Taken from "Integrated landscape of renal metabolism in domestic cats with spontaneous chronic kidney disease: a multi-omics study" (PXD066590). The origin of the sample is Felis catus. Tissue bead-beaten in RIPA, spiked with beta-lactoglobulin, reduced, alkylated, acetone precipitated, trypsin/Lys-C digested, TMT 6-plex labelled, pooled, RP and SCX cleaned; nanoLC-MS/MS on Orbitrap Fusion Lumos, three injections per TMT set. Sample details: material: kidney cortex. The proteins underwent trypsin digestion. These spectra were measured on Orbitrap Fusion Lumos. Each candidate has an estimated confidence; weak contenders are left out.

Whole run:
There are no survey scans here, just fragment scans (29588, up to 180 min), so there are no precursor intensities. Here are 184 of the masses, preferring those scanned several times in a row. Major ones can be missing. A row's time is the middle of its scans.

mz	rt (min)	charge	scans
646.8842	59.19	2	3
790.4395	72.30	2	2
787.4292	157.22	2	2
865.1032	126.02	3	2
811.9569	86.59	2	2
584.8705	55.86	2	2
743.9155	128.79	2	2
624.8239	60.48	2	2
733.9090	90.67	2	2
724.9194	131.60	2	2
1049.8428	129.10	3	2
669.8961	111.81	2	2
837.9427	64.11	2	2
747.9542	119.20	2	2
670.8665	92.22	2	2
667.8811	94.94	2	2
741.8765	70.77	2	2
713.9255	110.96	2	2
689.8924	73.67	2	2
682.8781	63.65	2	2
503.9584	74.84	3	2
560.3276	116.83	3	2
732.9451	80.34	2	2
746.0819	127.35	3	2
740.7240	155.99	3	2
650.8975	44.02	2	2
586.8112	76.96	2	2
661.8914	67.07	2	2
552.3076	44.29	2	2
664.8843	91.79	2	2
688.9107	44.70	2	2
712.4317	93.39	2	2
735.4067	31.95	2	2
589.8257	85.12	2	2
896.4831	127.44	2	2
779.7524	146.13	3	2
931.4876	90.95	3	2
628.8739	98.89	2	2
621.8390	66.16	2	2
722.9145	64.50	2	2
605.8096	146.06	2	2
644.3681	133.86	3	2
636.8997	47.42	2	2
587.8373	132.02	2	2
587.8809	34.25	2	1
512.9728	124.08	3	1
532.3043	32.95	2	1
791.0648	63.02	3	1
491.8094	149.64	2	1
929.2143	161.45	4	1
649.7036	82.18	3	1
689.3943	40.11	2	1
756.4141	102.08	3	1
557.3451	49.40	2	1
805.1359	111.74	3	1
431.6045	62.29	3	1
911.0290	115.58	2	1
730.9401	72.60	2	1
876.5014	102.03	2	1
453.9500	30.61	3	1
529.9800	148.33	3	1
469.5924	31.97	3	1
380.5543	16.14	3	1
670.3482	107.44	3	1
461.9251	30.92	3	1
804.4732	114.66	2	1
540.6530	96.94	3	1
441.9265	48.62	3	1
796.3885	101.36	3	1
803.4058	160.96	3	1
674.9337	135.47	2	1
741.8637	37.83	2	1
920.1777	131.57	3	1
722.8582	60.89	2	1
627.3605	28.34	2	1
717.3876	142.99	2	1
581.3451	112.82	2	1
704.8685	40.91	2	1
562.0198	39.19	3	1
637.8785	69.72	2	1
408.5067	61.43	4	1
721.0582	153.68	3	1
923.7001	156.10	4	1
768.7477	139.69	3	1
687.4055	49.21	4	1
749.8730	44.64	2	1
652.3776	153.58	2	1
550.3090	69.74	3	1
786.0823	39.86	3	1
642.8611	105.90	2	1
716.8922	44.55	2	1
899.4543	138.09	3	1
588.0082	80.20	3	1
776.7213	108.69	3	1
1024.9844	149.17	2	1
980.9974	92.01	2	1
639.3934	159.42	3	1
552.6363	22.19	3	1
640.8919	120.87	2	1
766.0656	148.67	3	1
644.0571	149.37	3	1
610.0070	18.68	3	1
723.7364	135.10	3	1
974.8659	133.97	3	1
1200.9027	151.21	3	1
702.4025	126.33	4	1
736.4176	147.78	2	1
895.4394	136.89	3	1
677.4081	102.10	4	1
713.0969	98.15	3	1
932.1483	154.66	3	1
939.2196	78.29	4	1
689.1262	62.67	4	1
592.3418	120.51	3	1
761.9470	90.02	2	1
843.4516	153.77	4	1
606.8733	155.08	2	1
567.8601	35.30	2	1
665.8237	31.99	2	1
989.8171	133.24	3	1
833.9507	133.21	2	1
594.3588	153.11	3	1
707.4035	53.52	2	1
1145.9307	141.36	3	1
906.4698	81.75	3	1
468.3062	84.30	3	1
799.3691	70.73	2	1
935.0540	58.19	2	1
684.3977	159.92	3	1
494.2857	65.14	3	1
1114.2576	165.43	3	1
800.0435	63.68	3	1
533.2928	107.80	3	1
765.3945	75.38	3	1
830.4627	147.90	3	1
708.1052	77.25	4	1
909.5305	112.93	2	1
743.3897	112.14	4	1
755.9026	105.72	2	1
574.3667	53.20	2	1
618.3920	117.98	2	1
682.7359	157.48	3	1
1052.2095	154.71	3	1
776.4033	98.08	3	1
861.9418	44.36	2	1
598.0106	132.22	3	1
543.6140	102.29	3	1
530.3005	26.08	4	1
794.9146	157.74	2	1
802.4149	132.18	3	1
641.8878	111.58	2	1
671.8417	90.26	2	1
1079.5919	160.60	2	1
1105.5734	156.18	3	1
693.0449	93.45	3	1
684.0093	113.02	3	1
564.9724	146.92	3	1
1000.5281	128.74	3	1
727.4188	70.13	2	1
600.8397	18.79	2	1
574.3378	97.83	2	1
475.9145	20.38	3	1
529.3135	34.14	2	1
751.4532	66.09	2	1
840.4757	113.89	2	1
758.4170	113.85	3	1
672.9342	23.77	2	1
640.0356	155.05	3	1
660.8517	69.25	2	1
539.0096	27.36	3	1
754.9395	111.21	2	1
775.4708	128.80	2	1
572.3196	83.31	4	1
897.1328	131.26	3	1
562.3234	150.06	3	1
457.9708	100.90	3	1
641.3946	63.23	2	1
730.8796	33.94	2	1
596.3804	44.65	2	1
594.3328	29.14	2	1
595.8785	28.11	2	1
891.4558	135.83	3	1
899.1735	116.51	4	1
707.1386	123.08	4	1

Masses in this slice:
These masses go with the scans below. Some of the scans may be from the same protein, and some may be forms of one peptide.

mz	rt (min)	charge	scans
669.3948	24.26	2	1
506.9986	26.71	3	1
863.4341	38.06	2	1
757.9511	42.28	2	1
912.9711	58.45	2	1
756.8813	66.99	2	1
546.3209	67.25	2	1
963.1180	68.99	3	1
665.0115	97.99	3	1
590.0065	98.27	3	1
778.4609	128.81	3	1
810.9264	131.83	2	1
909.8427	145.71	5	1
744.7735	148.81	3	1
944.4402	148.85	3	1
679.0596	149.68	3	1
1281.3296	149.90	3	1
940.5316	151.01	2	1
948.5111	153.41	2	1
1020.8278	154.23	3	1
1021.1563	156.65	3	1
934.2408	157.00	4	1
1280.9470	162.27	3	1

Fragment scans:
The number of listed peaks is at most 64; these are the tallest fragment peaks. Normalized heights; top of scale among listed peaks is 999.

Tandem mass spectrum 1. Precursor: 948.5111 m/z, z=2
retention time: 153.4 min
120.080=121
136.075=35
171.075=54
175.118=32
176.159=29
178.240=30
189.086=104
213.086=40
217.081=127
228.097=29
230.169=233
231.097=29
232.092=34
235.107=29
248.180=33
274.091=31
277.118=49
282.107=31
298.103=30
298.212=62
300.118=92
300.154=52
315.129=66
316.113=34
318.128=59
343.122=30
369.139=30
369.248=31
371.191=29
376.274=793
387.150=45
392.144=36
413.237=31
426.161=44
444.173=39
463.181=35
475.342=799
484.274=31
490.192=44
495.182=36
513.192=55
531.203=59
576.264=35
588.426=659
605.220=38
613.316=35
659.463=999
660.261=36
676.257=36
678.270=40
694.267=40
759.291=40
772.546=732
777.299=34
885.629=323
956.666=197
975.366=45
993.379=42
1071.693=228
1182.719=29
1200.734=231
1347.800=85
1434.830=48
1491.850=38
Fragment ions: 376.274 [y1 +K(+229.16)]; 475.342 [y2 +V]; 588.426 [y3 +I]; 659.463 [y4 +A]; 772.546 [y5 +L]; 885.629 [y6 +L]; 956.666 [y7 +A]; 1071.693 [y8 +D]; 1200.734 [y9 +E]; 1347.800 [y10 +F]; 1434.830 [y11 +S]; 1491.850 [y12 +G]; 217.081 [b2 +SE]; 318.128 [b3 +T]; 1182.719 [y9-18]; 300.118 [b3-18]; 387.150 [b4-18]; 444.173 [b5-18]; 531.203 [b6-18]; 678.270 [b7-18]; 993.379 [b10-18]; 189.086 [a2]; 213.086 [internal ET-18]; 231.097 [internal ET]; 232.092 [internal SGS]; 235.107 [internal SF]; 277.118 [internal FE]; 298.103 [internal EDA-18]; 298.212 [internal ALL]; 300.154 [internal DAL]; 316.113 [internal EDA]; 369.248 [internal ALLA]; 392.144 [internal FED]; 413.237 [internal DALL]; 463.181 [internal FEDA]; 120.080 [F immonium]; 230.169 [intact tag]
Call: SETSGSFEDALLAIVK(+229.16)
Estimated probability: 99%

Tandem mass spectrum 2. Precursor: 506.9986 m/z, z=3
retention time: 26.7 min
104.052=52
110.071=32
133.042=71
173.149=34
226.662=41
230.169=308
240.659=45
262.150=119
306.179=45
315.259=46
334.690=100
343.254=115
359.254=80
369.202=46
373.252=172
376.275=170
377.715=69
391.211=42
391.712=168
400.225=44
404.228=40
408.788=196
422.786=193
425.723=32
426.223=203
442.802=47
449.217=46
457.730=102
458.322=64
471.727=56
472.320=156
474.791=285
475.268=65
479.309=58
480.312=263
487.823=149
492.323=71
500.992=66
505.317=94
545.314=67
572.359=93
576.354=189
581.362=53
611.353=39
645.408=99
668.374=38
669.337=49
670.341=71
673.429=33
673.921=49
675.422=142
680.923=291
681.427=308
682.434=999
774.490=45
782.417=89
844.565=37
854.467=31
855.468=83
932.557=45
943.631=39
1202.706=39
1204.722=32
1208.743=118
Fragment ions: 376.275 [y1 +K(+229.16)]; 505.317 [y2 +E]; 576.354 [y3 +A]; 675.422 [y4 +V]; 774.490 [y5 +V]; 932.557 [y7 +GT]; 373.252 [b3(2+) +(+229.16)-K(+229.16)GT]; 844.565 [b4 +V]; 422.786 [b4(2+)]; 943.631 [b5 +V]; 472.320 [b5(2+)]; 572.359 [b7(2+) +AE]; 500.992 [p-18(3+)]; 230.169 [intact tag]
Call: (+229.16)-K(+229.16)GTVVAEK(+229.16)
Estimated probability: 99%

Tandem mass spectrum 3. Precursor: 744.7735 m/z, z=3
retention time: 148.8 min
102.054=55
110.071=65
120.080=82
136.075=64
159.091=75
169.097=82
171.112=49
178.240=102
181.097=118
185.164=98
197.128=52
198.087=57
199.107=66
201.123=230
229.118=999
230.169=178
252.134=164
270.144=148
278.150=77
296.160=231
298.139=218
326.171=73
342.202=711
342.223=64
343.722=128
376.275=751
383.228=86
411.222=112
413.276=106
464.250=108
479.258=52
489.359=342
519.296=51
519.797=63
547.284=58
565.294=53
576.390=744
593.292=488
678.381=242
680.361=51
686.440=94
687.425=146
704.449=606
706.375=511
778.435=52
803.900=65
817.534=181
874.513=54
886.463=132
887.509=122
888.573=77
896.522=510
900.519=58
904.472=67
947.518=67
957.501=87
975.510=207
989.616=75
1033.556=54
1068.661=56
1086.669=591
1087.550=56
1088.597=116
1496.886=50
Fragment ions: none made
Call: no reliable match

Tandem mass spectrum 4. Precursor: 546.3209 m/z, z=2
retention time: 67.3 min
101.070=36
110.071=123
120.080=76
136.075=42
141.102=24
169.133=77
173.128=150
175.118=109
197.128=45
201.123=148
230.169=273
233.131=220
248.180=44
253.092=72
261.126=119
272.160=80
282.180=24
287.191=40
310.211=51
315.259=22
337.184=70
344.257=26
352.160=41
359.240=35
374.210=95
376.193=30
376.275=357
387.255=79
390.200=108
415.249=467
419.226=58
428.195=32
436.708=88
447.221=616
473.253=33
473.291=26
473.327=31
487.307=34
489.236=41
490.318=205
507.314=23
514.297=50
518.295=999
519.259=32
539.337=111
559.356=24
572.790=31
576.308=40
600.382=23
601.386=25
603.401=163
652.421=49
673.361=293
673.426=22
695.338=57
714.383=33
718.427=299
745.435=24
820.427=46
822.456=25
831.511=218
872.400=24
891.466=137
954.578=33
Fragment ions: 376.275 [y1 +K(+229.16)]; 490.318 [y2 +N]; 603.401 [y3 +L]; 718.427 [y4 +D]; 831.511 [y5 +L]; 261.126 [b2 +M(+15.99)L]; 374.210 [b3 +L]; 489.236 [b4 +D]; 473.291 [y2-17]; 197.128 [b2-64]; 310.211 [b3-64]; 233.131 [a2]; 230.169 [intact tag]
Call: M(+15.99)LLDLNK(+229.16)
Estimated probability: 99%

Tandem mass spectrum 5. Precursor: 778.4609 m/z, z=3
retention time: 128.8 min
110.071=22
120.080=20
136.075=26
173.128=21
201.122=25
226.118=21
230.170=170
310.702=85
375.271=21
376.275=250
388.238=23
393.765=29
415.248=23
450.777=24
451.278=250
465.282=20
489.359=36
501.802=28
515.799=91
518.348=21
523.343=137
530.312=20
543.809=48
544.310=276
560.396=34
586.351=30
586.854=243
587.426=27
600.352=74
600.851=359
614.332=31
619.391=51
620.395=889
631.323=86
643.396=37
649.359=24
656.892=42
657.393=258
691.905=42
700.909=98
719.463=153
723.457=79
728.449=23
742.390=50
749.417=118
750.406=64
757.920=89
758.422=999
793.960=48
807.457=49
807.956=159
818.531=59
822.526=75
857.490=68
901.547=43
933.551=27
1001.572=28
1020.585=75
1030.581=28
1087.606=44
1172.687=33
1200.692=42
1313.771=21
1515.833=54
Fragment ions: 376.275 [y1 +K(+229.16)]; 523.343 [y2 +F]; 620.395 [y3 +P]; 310.702 [y3(2+)]; 719.463 [y4 +V]; 818.531 [y5 +V]; 933.551 [y6 +D]; 1020.585 [y7 +S]; 587.426 [b1 +(+229.16)-K(+229.16)]; 393.765 [b3(2+) +AQ]; 901.547 [b4 +D]; 451.278 [b4(2+)]; 1030.581 [b5 +E]; 515.799 [b5(2+)]; 1087.606 [b6 +G]; 544.310 [b6(2+)]; 1200.692 [b7 +L]; 600.851 [b7(2+)]; 1313.771 [b8 +L]; 657.393 [b8(2+)]; 700.909 [b9(2+) +S]; 1515.833 [b10 +D]; 758.422 [b10(2+)]; 807.956 [b11(2+) +V]; 857.490 [b12(2+) +V]; 691.905 [b9-18(2+)]; 749.417 [b10-18(2+)]; 173.128 [internal LS-28]; 201.122 [internal LS]; 120.080 [F immonium]; 230.170 [intact tag]
Call: (+229.16)-K(+229.16)AQDEGLLSDVVPFK(+229.16)
Estimated probability: 99%

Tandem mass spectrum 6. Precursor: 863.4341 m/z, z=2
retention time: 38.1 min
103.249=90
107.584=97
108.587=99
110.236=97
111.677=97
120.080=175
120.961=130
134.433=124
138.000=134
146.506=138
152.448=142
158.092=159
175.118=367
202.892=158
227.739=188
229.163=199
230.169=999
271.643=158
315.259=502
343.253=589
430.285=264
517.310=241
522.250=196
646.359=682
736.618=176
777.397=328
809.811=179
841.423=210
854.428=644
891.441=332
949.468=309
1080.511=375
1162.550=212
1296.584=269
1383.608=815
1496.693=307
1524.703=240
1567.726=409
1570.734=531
Fragment ions: 175.118 [y1 +R]; 949.468 [y9]; 1080.511 [y10 +M]; 1296.584 [y12 +SE]; 1383.608 [y13 +S]; 343.253 [b1 +(+229.16)-L]; 430.285 [b2 +S]; 646.359 [b4 +SE]; 777.397 [b5 +M]; 891.441 [b6 +N]; 158.092 [y1-17]; 1162.550 [b9-18]; 315.259 [a1]; 854.428 [p-18(2+)]; 230.169 [intact tag]
Call: (+229.16)-LSSEMNTSTVNSAR
Estimated probability: 99%

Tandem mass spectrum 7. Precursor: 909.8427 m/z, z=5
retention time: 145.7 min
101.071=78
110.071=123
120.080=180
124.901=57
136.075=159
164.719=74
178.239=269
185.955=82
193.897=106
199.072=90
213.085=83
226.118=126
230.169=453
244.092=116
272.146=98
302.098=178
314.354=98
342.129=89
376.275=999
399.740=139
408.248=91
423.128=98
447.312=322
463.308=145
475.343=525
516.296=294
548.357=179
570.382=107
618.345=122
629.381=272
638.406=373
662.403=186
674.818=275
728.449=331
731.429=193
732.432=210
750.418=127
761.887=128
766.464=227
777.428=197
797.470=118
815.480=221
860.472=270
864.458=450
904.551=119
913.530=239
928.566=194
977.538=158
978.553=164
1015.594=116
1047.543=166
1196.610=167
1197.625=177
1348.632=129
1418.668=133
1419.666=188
Fragment ions: 376.275 [y1 +K(+229.16)]; 475.343 [y2 +V]; 638.406 [y3 +Y]; 766.464 [y4 +Q]; 913.530 [y5 +F]; 516.296 [b3 +(+229.16)-TGQ]; 629.381 [b4 +L]; 728.449 [b5 +V]; 815.480 [b6 +S]; 928.566 [b7 +L]; 1015.594 [b8 +S]; 1196.610 [y8-17]; 797.470 [b6-18]; 226.118 [internal PQ]; 244.092 [internal NE]; 101.071 [Q immonium]; 120.080 [F immonium]; 136.075 [Y immonium]; 230.169 [intact tag]
Call: (+229.16)-TGQLVSLSEQNLVDC(+57.02)SRPQGNEGC(+57.02)N(+0.98)GGLMDNAFQYVK(+229.16)
Estimated probability: 65%
Alternative assignments: (+229.16)-TGQLVSLSEQNLVDC(+57.02)SRPQGN(+0.98)EGC(+57.02)NGGLMDNAFQYVK(+229.16) (15%); (+229.16)-TGQLVSLSEQNLVDC(+57.02)SRPQGNEGC(+57.02)NGGLMDN(+0.98)AFQYVK(+229.16) (5%)

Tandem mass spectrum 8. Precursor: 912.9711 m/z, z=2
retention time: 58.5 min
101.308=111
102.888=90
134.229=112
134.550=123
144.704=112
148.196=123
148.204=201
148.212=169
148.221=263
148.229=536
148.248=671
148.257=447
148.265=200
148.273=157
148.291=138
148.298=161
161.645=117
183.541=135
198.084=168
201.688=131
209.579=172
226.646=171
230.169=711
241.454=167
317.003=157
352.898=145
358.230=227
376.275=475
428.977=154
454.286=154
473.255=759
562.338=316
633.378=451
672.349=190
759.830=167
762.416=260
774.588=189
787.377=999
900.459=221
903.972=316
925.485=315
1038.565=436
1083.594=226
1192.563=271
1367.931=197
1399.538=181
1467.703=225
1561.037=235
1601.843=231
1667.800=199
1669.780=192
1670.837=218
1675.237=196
Fragment ions: 376.275 [y1 +K(+229.16)]; 562.338 [y3 +GE]; 633.378 [y4 +A]; 762.416 [y5 +E]; 925.485 [y6 +Y]; 1038.565 [y7 +L]; 1467.703 [y11]; 358.230 [b1 +(+229.16)-Q]; 473.255 [b2 +D]; 672.349 [b4 +AQ]; 787.377 [b5 +D]; 900.459 [b6 +L]; 1192.563 [b8 +YE]; 903.972 [p-18(2+)]; 230.169 [intact tag]
Call: (+229.16)-QDAQDLYEAGEK(+229.16)
Estimated probability: 99%

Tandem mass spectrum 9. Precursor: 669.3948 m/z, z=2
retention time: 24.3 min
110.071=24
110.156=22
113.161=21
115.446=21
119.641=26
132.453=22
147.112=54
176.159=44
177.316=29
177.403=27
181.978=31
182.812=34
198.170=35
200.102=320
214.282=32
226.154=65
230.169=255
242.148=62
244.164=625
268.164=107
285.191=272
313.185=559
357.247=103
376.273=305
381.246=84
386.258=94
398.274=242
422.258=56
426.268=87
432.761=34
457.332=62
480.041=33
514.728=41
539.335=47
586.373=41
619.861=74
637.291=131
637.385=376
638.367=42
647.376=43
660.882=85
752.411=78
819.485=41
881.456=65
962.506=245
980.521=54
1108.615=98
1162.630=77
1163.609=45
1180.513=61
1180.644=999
Fragment ions: 376.273 [y1 +K(+229.16)]; 638.367 [y3 +FD]; 752.411 [y4 +N]; 881.456 [y5 +E]; 619.861 [y6(2+) +K(+229.16)]; 457.332 [b2 +VK(+229.16)]; 586.373 [b3 +E]; 962.506 [b6 +NFD]; 660.882 [p-17(2+)]; 230.169 [intact tag]
Call: VK(+229.16)ENFDK(+229.16)
Estimated probability: 98%

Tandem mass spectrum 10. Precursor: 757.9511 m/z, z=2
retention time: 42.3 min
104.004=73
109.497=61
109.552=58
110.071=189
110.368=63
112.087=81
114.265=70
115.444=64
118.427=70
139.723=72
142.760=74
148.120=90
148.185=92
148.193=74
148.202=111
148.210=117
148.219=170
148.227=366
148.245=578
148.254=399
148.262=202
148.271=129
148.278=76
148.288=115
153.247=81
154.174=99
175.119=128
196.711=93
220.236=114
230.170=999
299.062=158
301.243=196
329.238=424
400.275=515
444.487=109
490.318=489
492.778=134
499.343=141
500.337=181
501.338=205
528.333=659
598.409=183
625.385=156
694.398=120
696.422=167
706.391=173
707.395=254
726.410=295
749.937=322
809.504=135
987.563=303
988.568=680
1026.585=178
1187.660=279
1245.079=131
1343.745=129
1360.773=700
Fragment ions: 490.318 [y2 +NK(+229.16)]; 706.391 [y4 +TD]; 987.563 [y7 +PAI]; 329.238 [b1 +(+229.16)-V]; 400.275 [b2 +A]; 528.333 [b3 +Q]; 625.385 [b4 +P]; 696.422 [b5 +A]; 809.504 [b6 +I]; 301.243 [a1]; 500.337 [a3]; 230.170 [intact tag]
Call: (+229.16)-VAQPAITDNK(+229.16)
Estimated probability: 99%

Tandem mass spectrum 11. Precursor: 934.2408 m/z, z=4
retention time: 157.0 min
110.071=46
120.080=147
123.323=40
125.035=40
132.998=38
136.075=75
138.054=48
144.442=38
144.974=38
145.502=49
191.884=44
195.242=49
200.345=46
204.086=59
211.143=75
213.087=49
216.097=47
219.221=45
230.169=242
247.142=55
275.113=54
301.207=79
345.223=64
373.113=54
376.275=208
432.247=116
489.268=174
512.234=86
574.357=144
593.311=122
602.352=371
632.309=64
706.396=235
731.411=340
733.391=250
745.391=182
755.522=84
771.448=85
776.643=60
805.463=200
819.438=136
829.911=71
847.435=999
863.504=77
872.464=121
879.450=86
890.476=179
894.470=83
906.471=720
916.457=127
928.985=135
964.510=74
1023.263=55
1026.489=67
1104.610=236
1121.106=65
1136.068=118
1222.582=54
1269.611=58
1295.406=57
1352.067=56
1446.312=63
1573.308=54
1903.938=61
Fragment ions: 376.275 [y1 +K(+229.16)]; 731.411 [y4 +PEE]; 894.470 [y5 +Y]; 1104.610 [y7 +PL]; 301.207 [b1 +(+229.16)-A]; 593.311 [b3 +YE]; 706.396 [b4 +I]; 805.463 [b5 +V]; 512.234 [internal PDLGE]; 136.075 [Y immonium]; 230.169 [intact tag]
Call: (+229.16)-AYEIVC(+57.02)QEGSNLNPDLGELVVVPLYPEEK(+229.16) via the M+1 peak
Estimated probability: 80%

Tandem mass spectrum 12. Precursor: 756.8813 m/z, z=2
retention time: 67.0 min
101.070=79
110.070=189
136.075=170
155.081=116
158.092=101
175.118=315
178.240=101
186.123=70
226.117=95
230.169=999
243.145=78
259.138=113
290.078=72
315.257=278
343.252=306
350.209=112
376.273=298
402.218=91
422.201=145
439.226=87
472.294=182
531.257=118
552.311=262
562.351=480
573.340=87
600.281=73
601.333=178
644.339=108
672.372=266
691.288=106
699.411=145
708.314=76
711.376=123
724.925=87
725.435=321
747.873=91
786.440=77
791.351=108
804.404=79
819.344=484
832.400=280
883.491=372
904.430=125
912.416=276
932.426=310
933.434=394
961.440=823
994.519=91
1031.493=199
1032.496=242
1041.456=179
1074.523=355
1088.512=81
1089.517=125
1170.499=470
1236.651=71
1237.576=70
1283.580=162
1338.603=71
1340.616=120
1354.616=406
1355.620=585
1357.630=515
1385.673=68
Fragment ions: 175.118 [y1 +R]; 439.226 [y3 +YT]; 552.311 [y4 +I]; 912.416 [y7 +AC(+57.02)E]; 1041.456 [y8 +E]; 1170.499 [y9 +E]; 343.252 [b1 +(+229.16)-I]; 472.294 [b2 +E]; 601.333 [b3 +E]; 672.372 [b4 +A]; 832.400 [b5 +C(+57.02)]; 961.440 [b6 +E]; 1074.523 [b7 +I]; 1237.576 [b8 +Y]; 158.092 [y1-17]; 259.138 [y2-17]; 422.201 [y3-17]; 315.257 [a1]; 573.340 [a3]; 804.404 [a5]; 747.873 [p-18(2+)]; 136.075 [Y immonium]; 230.169 [intact tag]
Call: (+229.16)-IEEAC(+57.02)EIYTR
Estimated probability: 99%

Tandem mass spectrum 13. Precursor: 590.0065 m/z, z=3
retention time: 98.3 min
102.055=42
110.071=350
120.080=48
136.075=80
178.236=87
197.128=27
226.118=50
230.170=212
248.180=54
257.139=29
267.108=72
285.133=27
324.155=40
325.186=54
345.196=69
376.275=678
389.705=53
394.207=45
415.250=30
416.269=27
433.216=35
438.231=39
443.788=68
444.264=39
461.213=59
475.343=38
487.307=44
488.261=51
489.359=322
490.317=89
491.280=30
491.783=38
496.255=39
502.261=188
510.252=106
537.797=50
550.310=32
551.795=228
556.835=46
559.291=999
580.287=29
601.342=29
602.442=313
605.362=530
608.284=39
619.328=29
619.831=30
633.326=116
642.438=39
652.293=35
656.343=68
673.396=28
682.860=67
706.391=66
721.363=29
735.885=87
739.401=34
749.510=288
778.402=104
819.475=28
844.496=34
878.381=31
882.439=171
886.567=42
Fragment ions: 376.275 [y1 +K(+229.16)]; 489.359 [y2 +L]; 602.442 [y3 +I]; 749.510 [y4 +F]; 886.567 [y5 +H]; 443.788 [y5(2+)]; 556.835 [y7(2+) +PE]; 605.362 [y8(2+) +P]; 345.196 [b1 +(+229.16)-D]; 444.264 [b2 +V]; 559.291 [b3 +D]; 656.343 [b4 +P]; 882.439 [b6 +PE]; 510.252 [b7(2+) +H]; 416.269 [a2]; 257.139 [internal HF-28]; 267.108 [internal EH]; 285.133 [internal HF]; 324.155 [internal PPE]; 461.213 [internal PPEH]; 608.284 [internal PPEHF]; 721.363 [internal PPEHFI]; 102.055 [E immonium]; 110.071 [H immonium]; 120.080 [F immonium]; 230.170 [intact tag]
Call: (+229.16)-DVDPPEHFILK(+229.16)
Estimated probability: 99%

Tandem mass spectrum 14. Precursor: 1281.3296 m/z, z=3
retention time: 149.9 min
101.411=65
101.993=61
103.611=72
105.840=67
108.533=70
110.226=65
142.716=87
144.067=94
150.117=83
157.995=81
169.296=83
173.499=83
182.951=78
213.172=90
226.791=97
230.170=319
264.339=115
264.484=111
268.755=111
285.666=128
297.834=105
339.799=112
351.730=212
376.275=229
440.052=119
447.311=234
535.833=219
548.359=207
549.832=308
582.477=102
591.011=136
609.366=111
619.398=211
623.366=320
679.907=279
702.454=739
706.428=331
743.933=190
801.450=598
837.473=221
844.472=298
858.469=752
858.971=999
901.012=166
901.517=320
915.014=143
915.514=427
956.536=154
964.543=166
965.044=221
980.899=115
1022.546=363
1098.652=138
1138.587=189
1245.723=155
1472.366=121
Fragment ions: 376.275 [y1 +K(+229.16)]; 447.311 [y2 +A]; 548.359 [y3 +T]; 619.398 [y4 +A]; 706.428 [y5 +S]; 837.473 [y6 +M]; 1022.546 [y8 +GQ]; 702.454 [b2 +(+229.16)-K(+229.16)D]; 351.730 [b2(2+)]; 1098.652 [b6]; 549.832 [b6(2+)]; 1245.723 [b7 +F]; 623.366 [b7(2+)]; 679.907 [b8(2+) +L]; 743.933 [b9(2+) +Q]; 801.450 [b10(2+) +D]; 858.469 [b11(2+) +N]; 915.014 [b12(2+) +I]; 964.543 [b13(2+) +V]; 230.170 [intact tag]; 858.971 [b11(2+) iso1]; 965.044 [b13(2+) iso1]
Call: (+229.16)-K(+229.16)DPEGLFLQDNIVAEFSVDEN(+0.98)GQMSATAK(+229.16)
Estimated probability: 98%

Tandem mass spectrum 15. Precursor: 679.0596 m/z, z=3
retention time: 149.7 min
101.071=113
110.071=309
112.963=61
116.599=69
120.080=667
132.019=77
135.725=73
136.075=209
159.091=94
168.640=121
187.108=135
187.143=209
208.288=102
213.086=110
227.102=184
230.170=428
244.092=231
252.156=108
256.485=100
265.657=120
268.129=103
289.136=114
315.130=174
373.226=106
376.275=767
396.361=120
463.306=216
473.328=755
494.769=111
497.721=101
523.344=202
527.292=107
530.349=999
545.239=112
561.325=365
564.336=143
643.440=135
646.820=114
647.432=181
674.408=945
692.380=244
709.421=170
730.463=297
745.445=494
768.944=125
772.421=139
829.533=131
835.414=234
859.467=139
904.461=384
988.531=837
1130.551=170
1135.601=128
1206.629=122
Fragment ions: 376.275 [y1 +K(+229.16)]; 473.328 [y2 +P]; 530.349 [y3 +G]; 730.463 [y5 +SL]; 829.533 [y6 +V]; 561.325 [b3 +(+229.16)-MTV]; 674.408 [b4 +L]; 745.445 [b5 +A]; 988.531 [b7 +QD]; 1135.601 [b8 +F]; 1206.629 [b9 +A]; 187.108 [internal VS]; 244.092 [internal QD]; 315.130 [internal AQD]; 101.071 [Q immonium]; 120.080 [F immonium]; 230.170 [intact tag]
Call: (+229.16)-MTVLAQDFAVSLGPK(+229.16)
Estimated probability: 99%

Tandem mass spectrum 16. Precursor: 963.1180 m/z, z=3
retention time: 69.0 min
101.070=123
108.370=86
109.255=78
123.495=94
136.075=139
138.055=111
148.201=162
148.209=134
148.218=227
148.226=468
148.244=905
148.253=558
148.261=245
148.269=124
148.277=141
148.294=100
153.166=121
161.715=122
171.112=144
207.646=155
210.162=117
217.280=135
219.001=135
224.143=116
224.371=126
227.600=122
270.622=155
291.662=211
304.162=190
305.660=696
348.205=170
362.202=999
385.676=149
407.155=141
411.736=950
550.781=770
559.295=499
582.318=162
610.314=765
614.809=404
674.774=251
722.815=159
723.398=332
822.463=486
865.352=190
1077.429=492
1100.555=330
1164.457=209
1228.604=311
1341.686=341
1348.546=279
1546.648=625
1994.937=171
Fragment ions: 304.162 [y2 +ER]; 865.352 [y7]; 1077.429 [y9 +PD]; 1164.457 [y10 +S]; 1348.546 [y12 +PS]; 674.774 [y12(2+)]; 1546.648 [y14 +PT]; 610.314 [b4]; 305.660 [b4(2+)]; 723.398 [b5 +I]; 362.202 [b5(2+)]; 822.463 [b6 +V]; 411.736 [b6(2+)]; 1100.555 [b8 +YD]; 550.781 [b8(2+)]; 1228.604 [b9 +Q]; 614.809 [b9(2+)]; 1341.686 [b10 +L]; 582.318 [a4]; 407.155 [internal YDQ]; 101.070 [Q immonium]; 136.075 [Y immonium]
Call: (+229.16)-EGGHIVYDQLPTPSSPDESESEER
Estimated probability: 90%

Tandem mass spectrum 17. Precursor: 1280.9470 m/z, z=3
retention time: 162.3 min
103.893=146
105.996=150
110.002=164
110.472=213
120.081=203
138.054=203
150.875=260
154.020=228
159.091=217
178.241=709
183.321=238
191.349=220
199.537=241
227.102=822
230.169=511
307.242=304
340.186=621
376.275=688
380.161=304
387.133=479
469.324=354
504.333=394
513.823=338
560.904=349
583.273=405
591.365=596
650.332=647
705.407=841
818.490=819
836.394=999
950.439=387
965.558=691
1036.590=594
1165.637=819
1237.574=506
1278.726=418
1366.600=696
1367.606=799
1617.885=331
Fragment ions: 376.275 [y1 +K(+229.16)]; 504.333 [y2 +Q]; 591.365 [y3 +S]; 705.407 [y4 +N]; 818.490 [y5 +L]; 965.558 [y6 +F]; 1036.590 [y7 +A]; 1165.637 [y8 +E]; 1278.726 [y9 +I]; 1617.885 [y12 +PEL]; 650.332 [b4]; 836.394 [b6 +AD]; 950.439 [b7 +N]; 1237.574 [b9 +TW]; 1366.600 [b10 +E]; 227.102 [internal EP]; 340.186 [internal PEL]; 387.133 [internal C(+57.02)PE]; 583.273 [internal PEENL]; 120.081 [F immonium]; 159.091 [W immonium]; 230.169 [intact tag]; 1367.606 [b10 iso1]
Call: (+229.16)-GFTDADNTWEPEENLDC(+57.02)PELIEAFLNSQK(+229.16)
Estimated probability: 99%

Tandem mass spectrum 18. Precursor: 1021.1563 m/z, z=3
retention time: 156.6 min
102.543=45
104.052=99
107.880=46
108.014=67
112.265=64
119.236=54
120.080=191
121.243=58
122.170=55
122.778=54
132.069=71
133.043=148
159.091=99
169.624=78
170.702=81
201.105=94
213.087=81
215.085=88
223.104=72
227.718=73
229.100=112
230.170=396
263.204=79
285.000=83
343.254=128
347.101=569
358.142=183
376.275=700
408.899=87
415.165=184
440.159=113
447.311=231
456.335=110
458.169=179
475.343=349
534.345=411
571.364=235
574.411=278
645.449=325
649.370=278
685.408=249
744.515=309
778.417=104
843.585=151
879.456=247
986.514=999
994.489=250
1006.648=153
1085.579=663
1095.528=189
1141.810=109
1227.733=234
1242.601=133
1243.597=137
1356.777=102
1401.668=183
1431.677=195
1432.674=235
Fragment ions: 376.275 [y1 +K(+229.16)]; 447.311 [y2 +A]; 534.345 [y3 +S]; 649.370 [y4 +D]; 778.417 [y5 +E]; 879.456 [y6 +T]; 994.489 [y7 +D]; 1095.528 [y8 +T]; 1242.601 [y9 +F]; 343.254 [b1 +(+229.16)-L]; 456.335 [b2 +L]; 571.364 [b3 +N(+0.98)]; 685.408 [b4 +N]; 986.514 [b6 +WD]; 1085.579 [b7 +V]; 1431.677 [b10 +C(+57.02)AD]; 347.101 [internal C(+57.02)AD]; 104.052 [M immonium]; 120.080 [F immonium]; 133.043 [C(cam) immonium]; 159.091 [W immonium]; 230.170 [intact tag]; 1243.597 [y9 iso1]; 1432.674 [b10 iso1]
Call: (+229.16)-LLN(+0.98)NWDVC(+57.02)ADMVGTFTDTEDSAK(+229.16)
Estimated probability: 95%

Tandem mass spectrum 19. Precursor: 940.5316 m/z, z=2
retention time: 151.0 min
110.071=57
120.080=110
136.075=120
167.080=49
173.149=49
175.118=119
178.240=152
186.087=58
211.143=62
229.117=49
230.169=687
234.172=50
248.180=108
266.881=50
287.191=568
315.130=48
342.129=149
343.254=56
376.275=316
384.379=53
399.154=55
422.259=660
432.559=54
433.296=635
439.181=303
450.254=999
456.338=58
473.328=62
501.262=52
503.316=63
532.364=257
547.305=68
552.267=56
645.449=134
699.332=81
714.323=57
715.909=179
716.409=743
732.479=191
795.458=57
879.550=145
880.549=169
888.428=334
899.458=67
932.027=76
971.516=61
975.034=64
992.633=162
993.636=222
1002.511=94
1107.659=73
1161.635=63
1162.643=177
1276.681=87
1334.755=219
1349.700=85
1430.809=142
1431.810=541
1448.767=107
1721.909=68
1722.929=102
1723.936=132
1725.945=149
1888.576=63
Fragment ions: 376.275 [y1 +K(+229.16)]; 433.296 [y2 +G]; 532.364 [y3 +V]; 645.449 [y4 +L]; 732.479 [y5 +S]; 879.550 [y6 +F]; 992.633 [y7 +I]; 1107.659 [y8 +D]; 1430.809 [y11 +PPE]; 715.909 [y11(2+)]; 287.191 [b1 +(+229.16)-G]; 450.254 [b2 +Y]; 547.305 [b3 +P]; 888.428 [b6 +PED]; 422.259 [a2]; 229.117 [internal DI]; 342.129 [internal PED]; 439.181 [internal PPED]; 552.267 [internal PPEDI]; 699.332 [internal PPEDIF]; 120.080 [F immonium]; 136.075 [Y immonium]; 230.169 [intact tag]
Call: (+229.16)-GYPPEDIFSLVGK(+229.16)
Estimated probability: 99%

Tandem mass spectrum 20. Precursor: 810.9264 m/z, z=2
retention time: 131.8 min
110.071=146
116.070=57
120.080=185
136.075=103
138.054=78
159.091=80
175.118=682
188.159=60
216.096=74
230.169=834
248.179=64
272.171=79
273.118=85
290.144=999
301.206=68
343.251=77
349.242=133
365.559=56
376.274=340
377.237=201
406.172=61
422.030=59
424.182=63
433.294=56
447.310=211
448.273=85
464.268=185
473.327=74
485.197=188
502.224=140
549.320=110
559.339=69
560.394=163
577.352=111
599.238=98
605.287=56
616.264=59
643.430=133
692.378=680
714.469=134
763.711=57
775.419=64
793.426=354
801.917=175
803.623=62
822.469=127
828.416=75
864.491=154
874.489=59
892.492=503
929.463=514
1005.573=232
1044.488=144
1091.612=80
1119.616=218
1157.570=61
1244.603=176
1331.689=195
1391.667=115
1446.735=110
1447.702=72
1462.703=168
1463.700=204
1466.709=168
Fragment ions: 175.118 [y1 +R]; 290.144 [y2 +D]; 502.224 [y4 +PD]; 616.264 [y5 +N]; 828.416 [y7 +VI]; 929.463 [y8 +T]; 1044.488 [y9 +D]; 1157.570 [y10 +L]; 1244.603 [y11 +S]; 377.237 [b1 +(+229.16)-F]; 464.268 [b2 +S]; 577.352 [b3 +L]; 692.378 [b4 +D]; 793.426 [b5 +T]; 892.492 [b6 +V]; 1005.573 [b7 +I]; 1119.616 [b8 +N]; 1331.689 [b10 +PD]; 1446.735 [b11 +D]; 273.118 [y2-17]; 485.197 [y4-17]; 599.238 [y5-17]; 559.339 [b3-18]; 775.419 [b5-18]; 874.489 [b6-18]; 349.242 [a1]; 801.917 [p-18(2+)]; 120.080 [F immonium]; 230.169 [intact tag]
Call: (+229.16)-FSLDTVINPDDR
Estimated probability: 99%

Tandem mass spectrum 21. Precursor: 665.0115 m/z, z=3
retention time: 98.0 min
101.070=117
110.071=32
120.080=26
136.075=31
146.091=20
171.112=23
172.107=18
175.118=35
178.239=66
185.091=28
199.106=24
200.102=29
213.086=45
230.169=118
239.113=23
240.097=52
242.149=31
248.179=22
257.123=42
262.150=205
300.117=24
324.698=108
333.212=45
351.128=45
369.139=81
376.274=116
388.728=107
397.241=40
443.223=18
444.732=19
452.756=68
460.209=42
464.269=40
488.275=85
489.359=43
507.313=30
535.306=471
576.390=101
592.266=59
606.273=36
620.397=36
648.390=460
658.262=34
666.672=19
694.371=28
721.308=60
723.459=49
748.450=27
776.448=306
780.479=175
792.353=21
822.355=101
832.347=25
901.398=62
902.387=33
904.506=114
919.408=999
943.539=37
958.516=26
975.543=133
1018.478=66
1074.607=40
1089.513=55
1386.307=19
Fragment ions: 175.118 [y1 +R]; 262.150 [y2 +S]; 592.266 [y5 +NTD]; 721.308 [y6 +E]; 822.355 [y7 +T]; 919.408 [y8 +P]; 460.209 [y8(2+)]; 1018.478 [y9 +V]; 1089.513 [y10 +A]; 464.269 [b2 +(+229.16)-FS]; 535.306 [b3 +A]; 648.390 [b4 +L]; 776.448 [b5 +Q]; 904.506 [b6 +Q]; 975.543 [b7 +A]; 1074.607 [b8 +V]; 901.398 [y8-18]; 902.387 [y8-17]; 958.516 [b7-17]; 507.313 [a3]; 620.397 [a4]; 748.450 [a5]; 171.112 [internal AV]; 172.107 [internal QA-28]; 199.106 [internal PT]; 200.102 [internal QA]; 242.149 [internal LQ]; 257.123 [internal QQ]; 658.262 [internal PTENTD]; 101.070 [Q immonium]; 120.080 [F immonium]; 230.169 [intact tag]
Call: (+229.16)-FSALQQAVPTENTDSR
Estimated probability: 99%

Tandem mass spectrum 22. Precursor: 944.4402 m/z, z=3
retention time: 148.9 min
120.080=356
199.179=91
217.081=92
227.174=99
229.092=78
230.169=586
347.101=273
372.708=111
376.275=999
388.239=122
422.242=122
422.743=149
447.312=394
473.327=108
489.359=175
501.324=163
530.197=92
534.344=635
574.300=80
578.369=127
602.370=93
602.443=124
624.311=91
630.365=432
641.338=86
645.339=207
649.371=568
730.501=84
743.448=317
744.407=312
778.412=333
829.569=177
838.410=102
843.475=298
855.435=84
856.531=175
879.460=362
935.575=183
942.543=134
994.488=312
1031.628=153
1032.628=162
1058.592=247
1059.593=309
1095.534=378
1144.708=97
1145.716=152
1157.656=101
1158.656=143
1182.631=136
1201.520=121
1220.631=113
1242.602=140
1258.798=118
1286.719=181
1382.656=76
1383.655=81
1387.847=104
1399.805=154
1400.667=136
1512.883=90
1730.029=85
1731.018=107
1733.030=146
Relative to scan 18, the neutral mass is about 230.15 Da lighter. The peaks in common include scan 18's y2, y3, y4, y5, y6, y7, y8 and y9. Moved by the same mass: scan 18's b7 to 855.435, b10 to 1201.520.
Fragment ions: 376.275 [y1 +K(+229.16)]; 447.312 [y2 +A]; 534.344 [y3 +S]; 649.371 [y4 +D]; 778.412 [y5 +E]; 879.460 [y6 +T]; 994.488 [y7 +D]; 1095.534 [y8 +T]; 1242.602 [y9 +F]; 1400.667 [y11 +GT]; 227.174 [b2 +LL]; 641.338 [b5 +NNW]; 855.435 [b7 +DV]; 1201.520 [b10 +C(+57.02)AD]; 1382.656 [y11-18]; 1383.655 [y11-17]; 624.311 [b5-17]; 838.410 [b7-17]; 199.179 [a2]; 217.081 [internal TD]; 229.092 [internal NN]; 347.101 [internal C(+57.02)AD]; 530.197 [internal NNWD]; 120.080 [F immonium]; 230.169 [intact tag]
Call: LLNNWDVC(+57.02)ADMVGTFTDTEDSAK(+229.16)
Estimated probability: 99%

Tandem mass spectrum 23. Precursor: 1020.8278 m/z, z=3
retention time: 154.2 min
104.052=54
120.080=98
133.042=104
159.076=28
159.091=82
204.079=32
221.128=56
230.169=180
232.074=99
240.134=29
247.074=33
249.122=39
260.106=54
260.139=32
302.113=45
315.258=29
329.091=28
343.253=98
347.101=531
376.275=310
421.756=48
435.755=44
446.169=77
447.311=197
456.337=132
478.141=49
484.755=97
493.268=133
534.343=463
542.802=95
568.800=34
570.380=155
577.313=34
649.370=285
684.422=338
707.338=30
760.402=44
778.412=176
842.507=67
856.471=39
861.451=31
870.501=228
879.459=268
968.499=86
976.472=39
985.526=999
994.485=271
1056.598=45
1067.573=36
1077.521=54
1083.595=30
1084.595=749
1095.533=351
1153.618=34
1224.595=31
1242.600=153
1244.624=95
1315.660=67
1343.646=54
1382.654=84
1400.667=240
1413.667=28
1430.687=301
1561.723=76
Against scan 22, this peptide measures about 229.16 Da heavier. Recurring here: scan 22's y3, y4, y5, y6, y7, y8, y9 and y11. Moved by the same mass: scan 22's b2 to 456.337, b5 to 870.501, b7 to 1084.595, b10 to 1430.687.
Fragment ions: 376.275 [y1 +K(+229.16)]; 447.311 [y2 +A]; 534.343 [y3 +S]; 649.370 [y4 +D]; 778.412 [y5 +E]; 879.459 [y6 +T]; 994.485 [y7 +D]; 1095.533 [y8 +T]; 1242.600 [y9 +F]; 1343.646 [y10 +T]; 1400.667 [y11 +G]; 343.253 [b1 +(+229.16)-L]; 456.337 [b2 +L]; 570.380 [b3 +N]; 684.422 [b4 +N]; 870.501 [b5 +W]; 985.526 [b6 +D]; 1084.595 [b7 +V]; 1244.624 [b8 +C(+57.02)]; 1315.660 [b9 +A]; 1430.687 [b10 +D]; 1561.723 [b11 +M]; 760.402 [y5-18]; 861.451 [y6-18]; 976.472 [y7-18]; 1077.521 [y8-18]; 1224.595 [y9-18]; 1382.654 [y11-18]; 968.499 [b6-17]; 1067.573 [b7-17]; 1413.667 [b10-17]; 315.258 [a1]; 842.507 [a5]; 1056.598 [a7]; 159.076 [internal GT]; 204.079 [internal C(+57.02)A-28]; 221.128 [internal TF-28]; 232.074 [internal C(+57.02)A]; 247.074 [internal DM]; 249.122 [internal TF]; 260.106 [internal VC(+57.02)]; 302.113 [internal WD]; 347.101 [internal C(+57.02)AD]; 446.169 [internal DVC(+57.02)A]; 478.141 [internal C(+57.02)ADM]; 104.052 [M immonium]; 120.080 [F immonium]; 133.042 [C(cam) immonium]; 159.091 [W immonium]; 230.169 [intact tag]
Call: (+229.16)-LLNNWDVC(+57.02)ADMVGTFTDTEDSAK(+229.16)
Estimated probability: 99%

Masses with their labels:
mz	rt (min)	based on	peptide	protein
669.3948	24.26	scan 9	VK(+229.16)ENFDK(+229.16)	RBP4
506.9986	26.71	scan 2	(+229.16)-K(+229.16)GTVVAEK(+229.16)	CORO1A
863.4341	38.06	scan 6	(+229.16)-LSSEMNTSTVNSAR	LMNB1
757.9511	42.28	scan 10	(+229.16)-VAQPAITDNK(+229.16)	FLNA
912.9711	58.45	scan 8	(+229.16)-QDAQDLYEAGEK(+229.16)	ANXA5
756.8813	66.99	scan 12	(+229.16)-IEEAC(+57.02)EIYTR	NAPA
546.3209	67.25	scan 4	M(+15.99)LLDLNK(+229.16)	HADHB
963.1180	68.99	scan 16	(+229.16)-EGGHIVYDQLPTPSSPDESESEER	ARG2
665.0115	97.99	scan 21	(+229.16)-FSALQQAVPTENTDSR	EIF4G1
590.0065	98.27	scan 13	(+229.16)-DVDPPEHFILK(+229.16)	ARG2
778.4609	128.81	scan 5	(+229.16)-K(+229.16)AQDEGLLSDVVPFK(+229.16)	HADHB
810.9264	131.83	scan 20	(+229.16)-FSLDTVINPDDR	C11orf97
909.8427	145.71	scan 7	(+229.16)-TGQLVSLSEQNLVDC(+57.02)SRPQGNEGC(+57.02)N(+0.98)GGLMDNAFQYVK(+229.16) (uncertain)	Cathepsin L1 (A0ABI7WP54), if the peptide is right
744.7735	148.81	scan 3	unknown	-
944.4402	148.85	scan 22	LLNNWDVC(+57.02)ADMVGTFTDTEDSAK(+229.16)	RBP4
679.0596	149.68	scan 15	(+229.16)-MTVLAQDFAVSLGPK(+229.16)	Carnitine palmitoyltransferase 1A (A0ABI8ASE5)
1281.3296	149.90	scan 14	(+229.16)-K(+229.16)DPEGLFLQDNIVAEFSVDEN(+0.98)GQMSATAK(+229.16)	RBP4
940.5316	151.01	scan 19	(+229.16)-GYPPEDIFSLVGK(+229.16)	NANS
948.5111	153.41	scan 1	SETSGSFEDALLAIVK(+229.16)	ANXA5
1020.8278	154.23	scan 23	(+229.16)-LLNNWDVC(+57.02)ADMVGTFTDTEDSAK(+229.16)	RBP4
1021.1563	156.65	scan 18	(+229.16)-LLN(+0.98)NWDVC(+57.02)ADMVGTFTDTEDSAK(+229.16)	RBP4
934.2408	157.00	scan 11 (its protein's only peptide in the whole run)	(+229.16)-AYEIVC(+57.02)QEGSNLNPDLGELVVVPLYPEEK(+229.16) via the M+1 peak (uncertain)	DHX32, if the peptide is right (rests on one peptide)
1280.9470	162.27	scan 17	(+229.16)-GFTDADNTWEPEENLDC(+57.02)PELIEAFLNSQK(+229.16)	CBX3

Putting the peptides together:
- Scans 1 and 8: 2 peptides of Annexin (ANXA5, A0ABI7ZFW7). These scans cover residues 194-205 and 247-262 of its 340 residues.
- Scans 4 and 5: 2 peptides of Trifunctional enzyme subunit beta, mitochondrial (HADHB, A0ABI7XL76). These scans cover residues 217-223 and 289-303 of its 509 residues.
- Scans 9, 14, 18, 22 and 23: 3 peptides of Retinol binding protein 4 (RBP4, M5AXY1). These scans cover residues 29-35, 48-76 and 81-103 of its 201 residues.
- Scans 13 and 16: 2 peptides of Arginase (ARG2, A0ABI7YR48). These scans cover residues 200-210 and 328-351 of its 354 residues.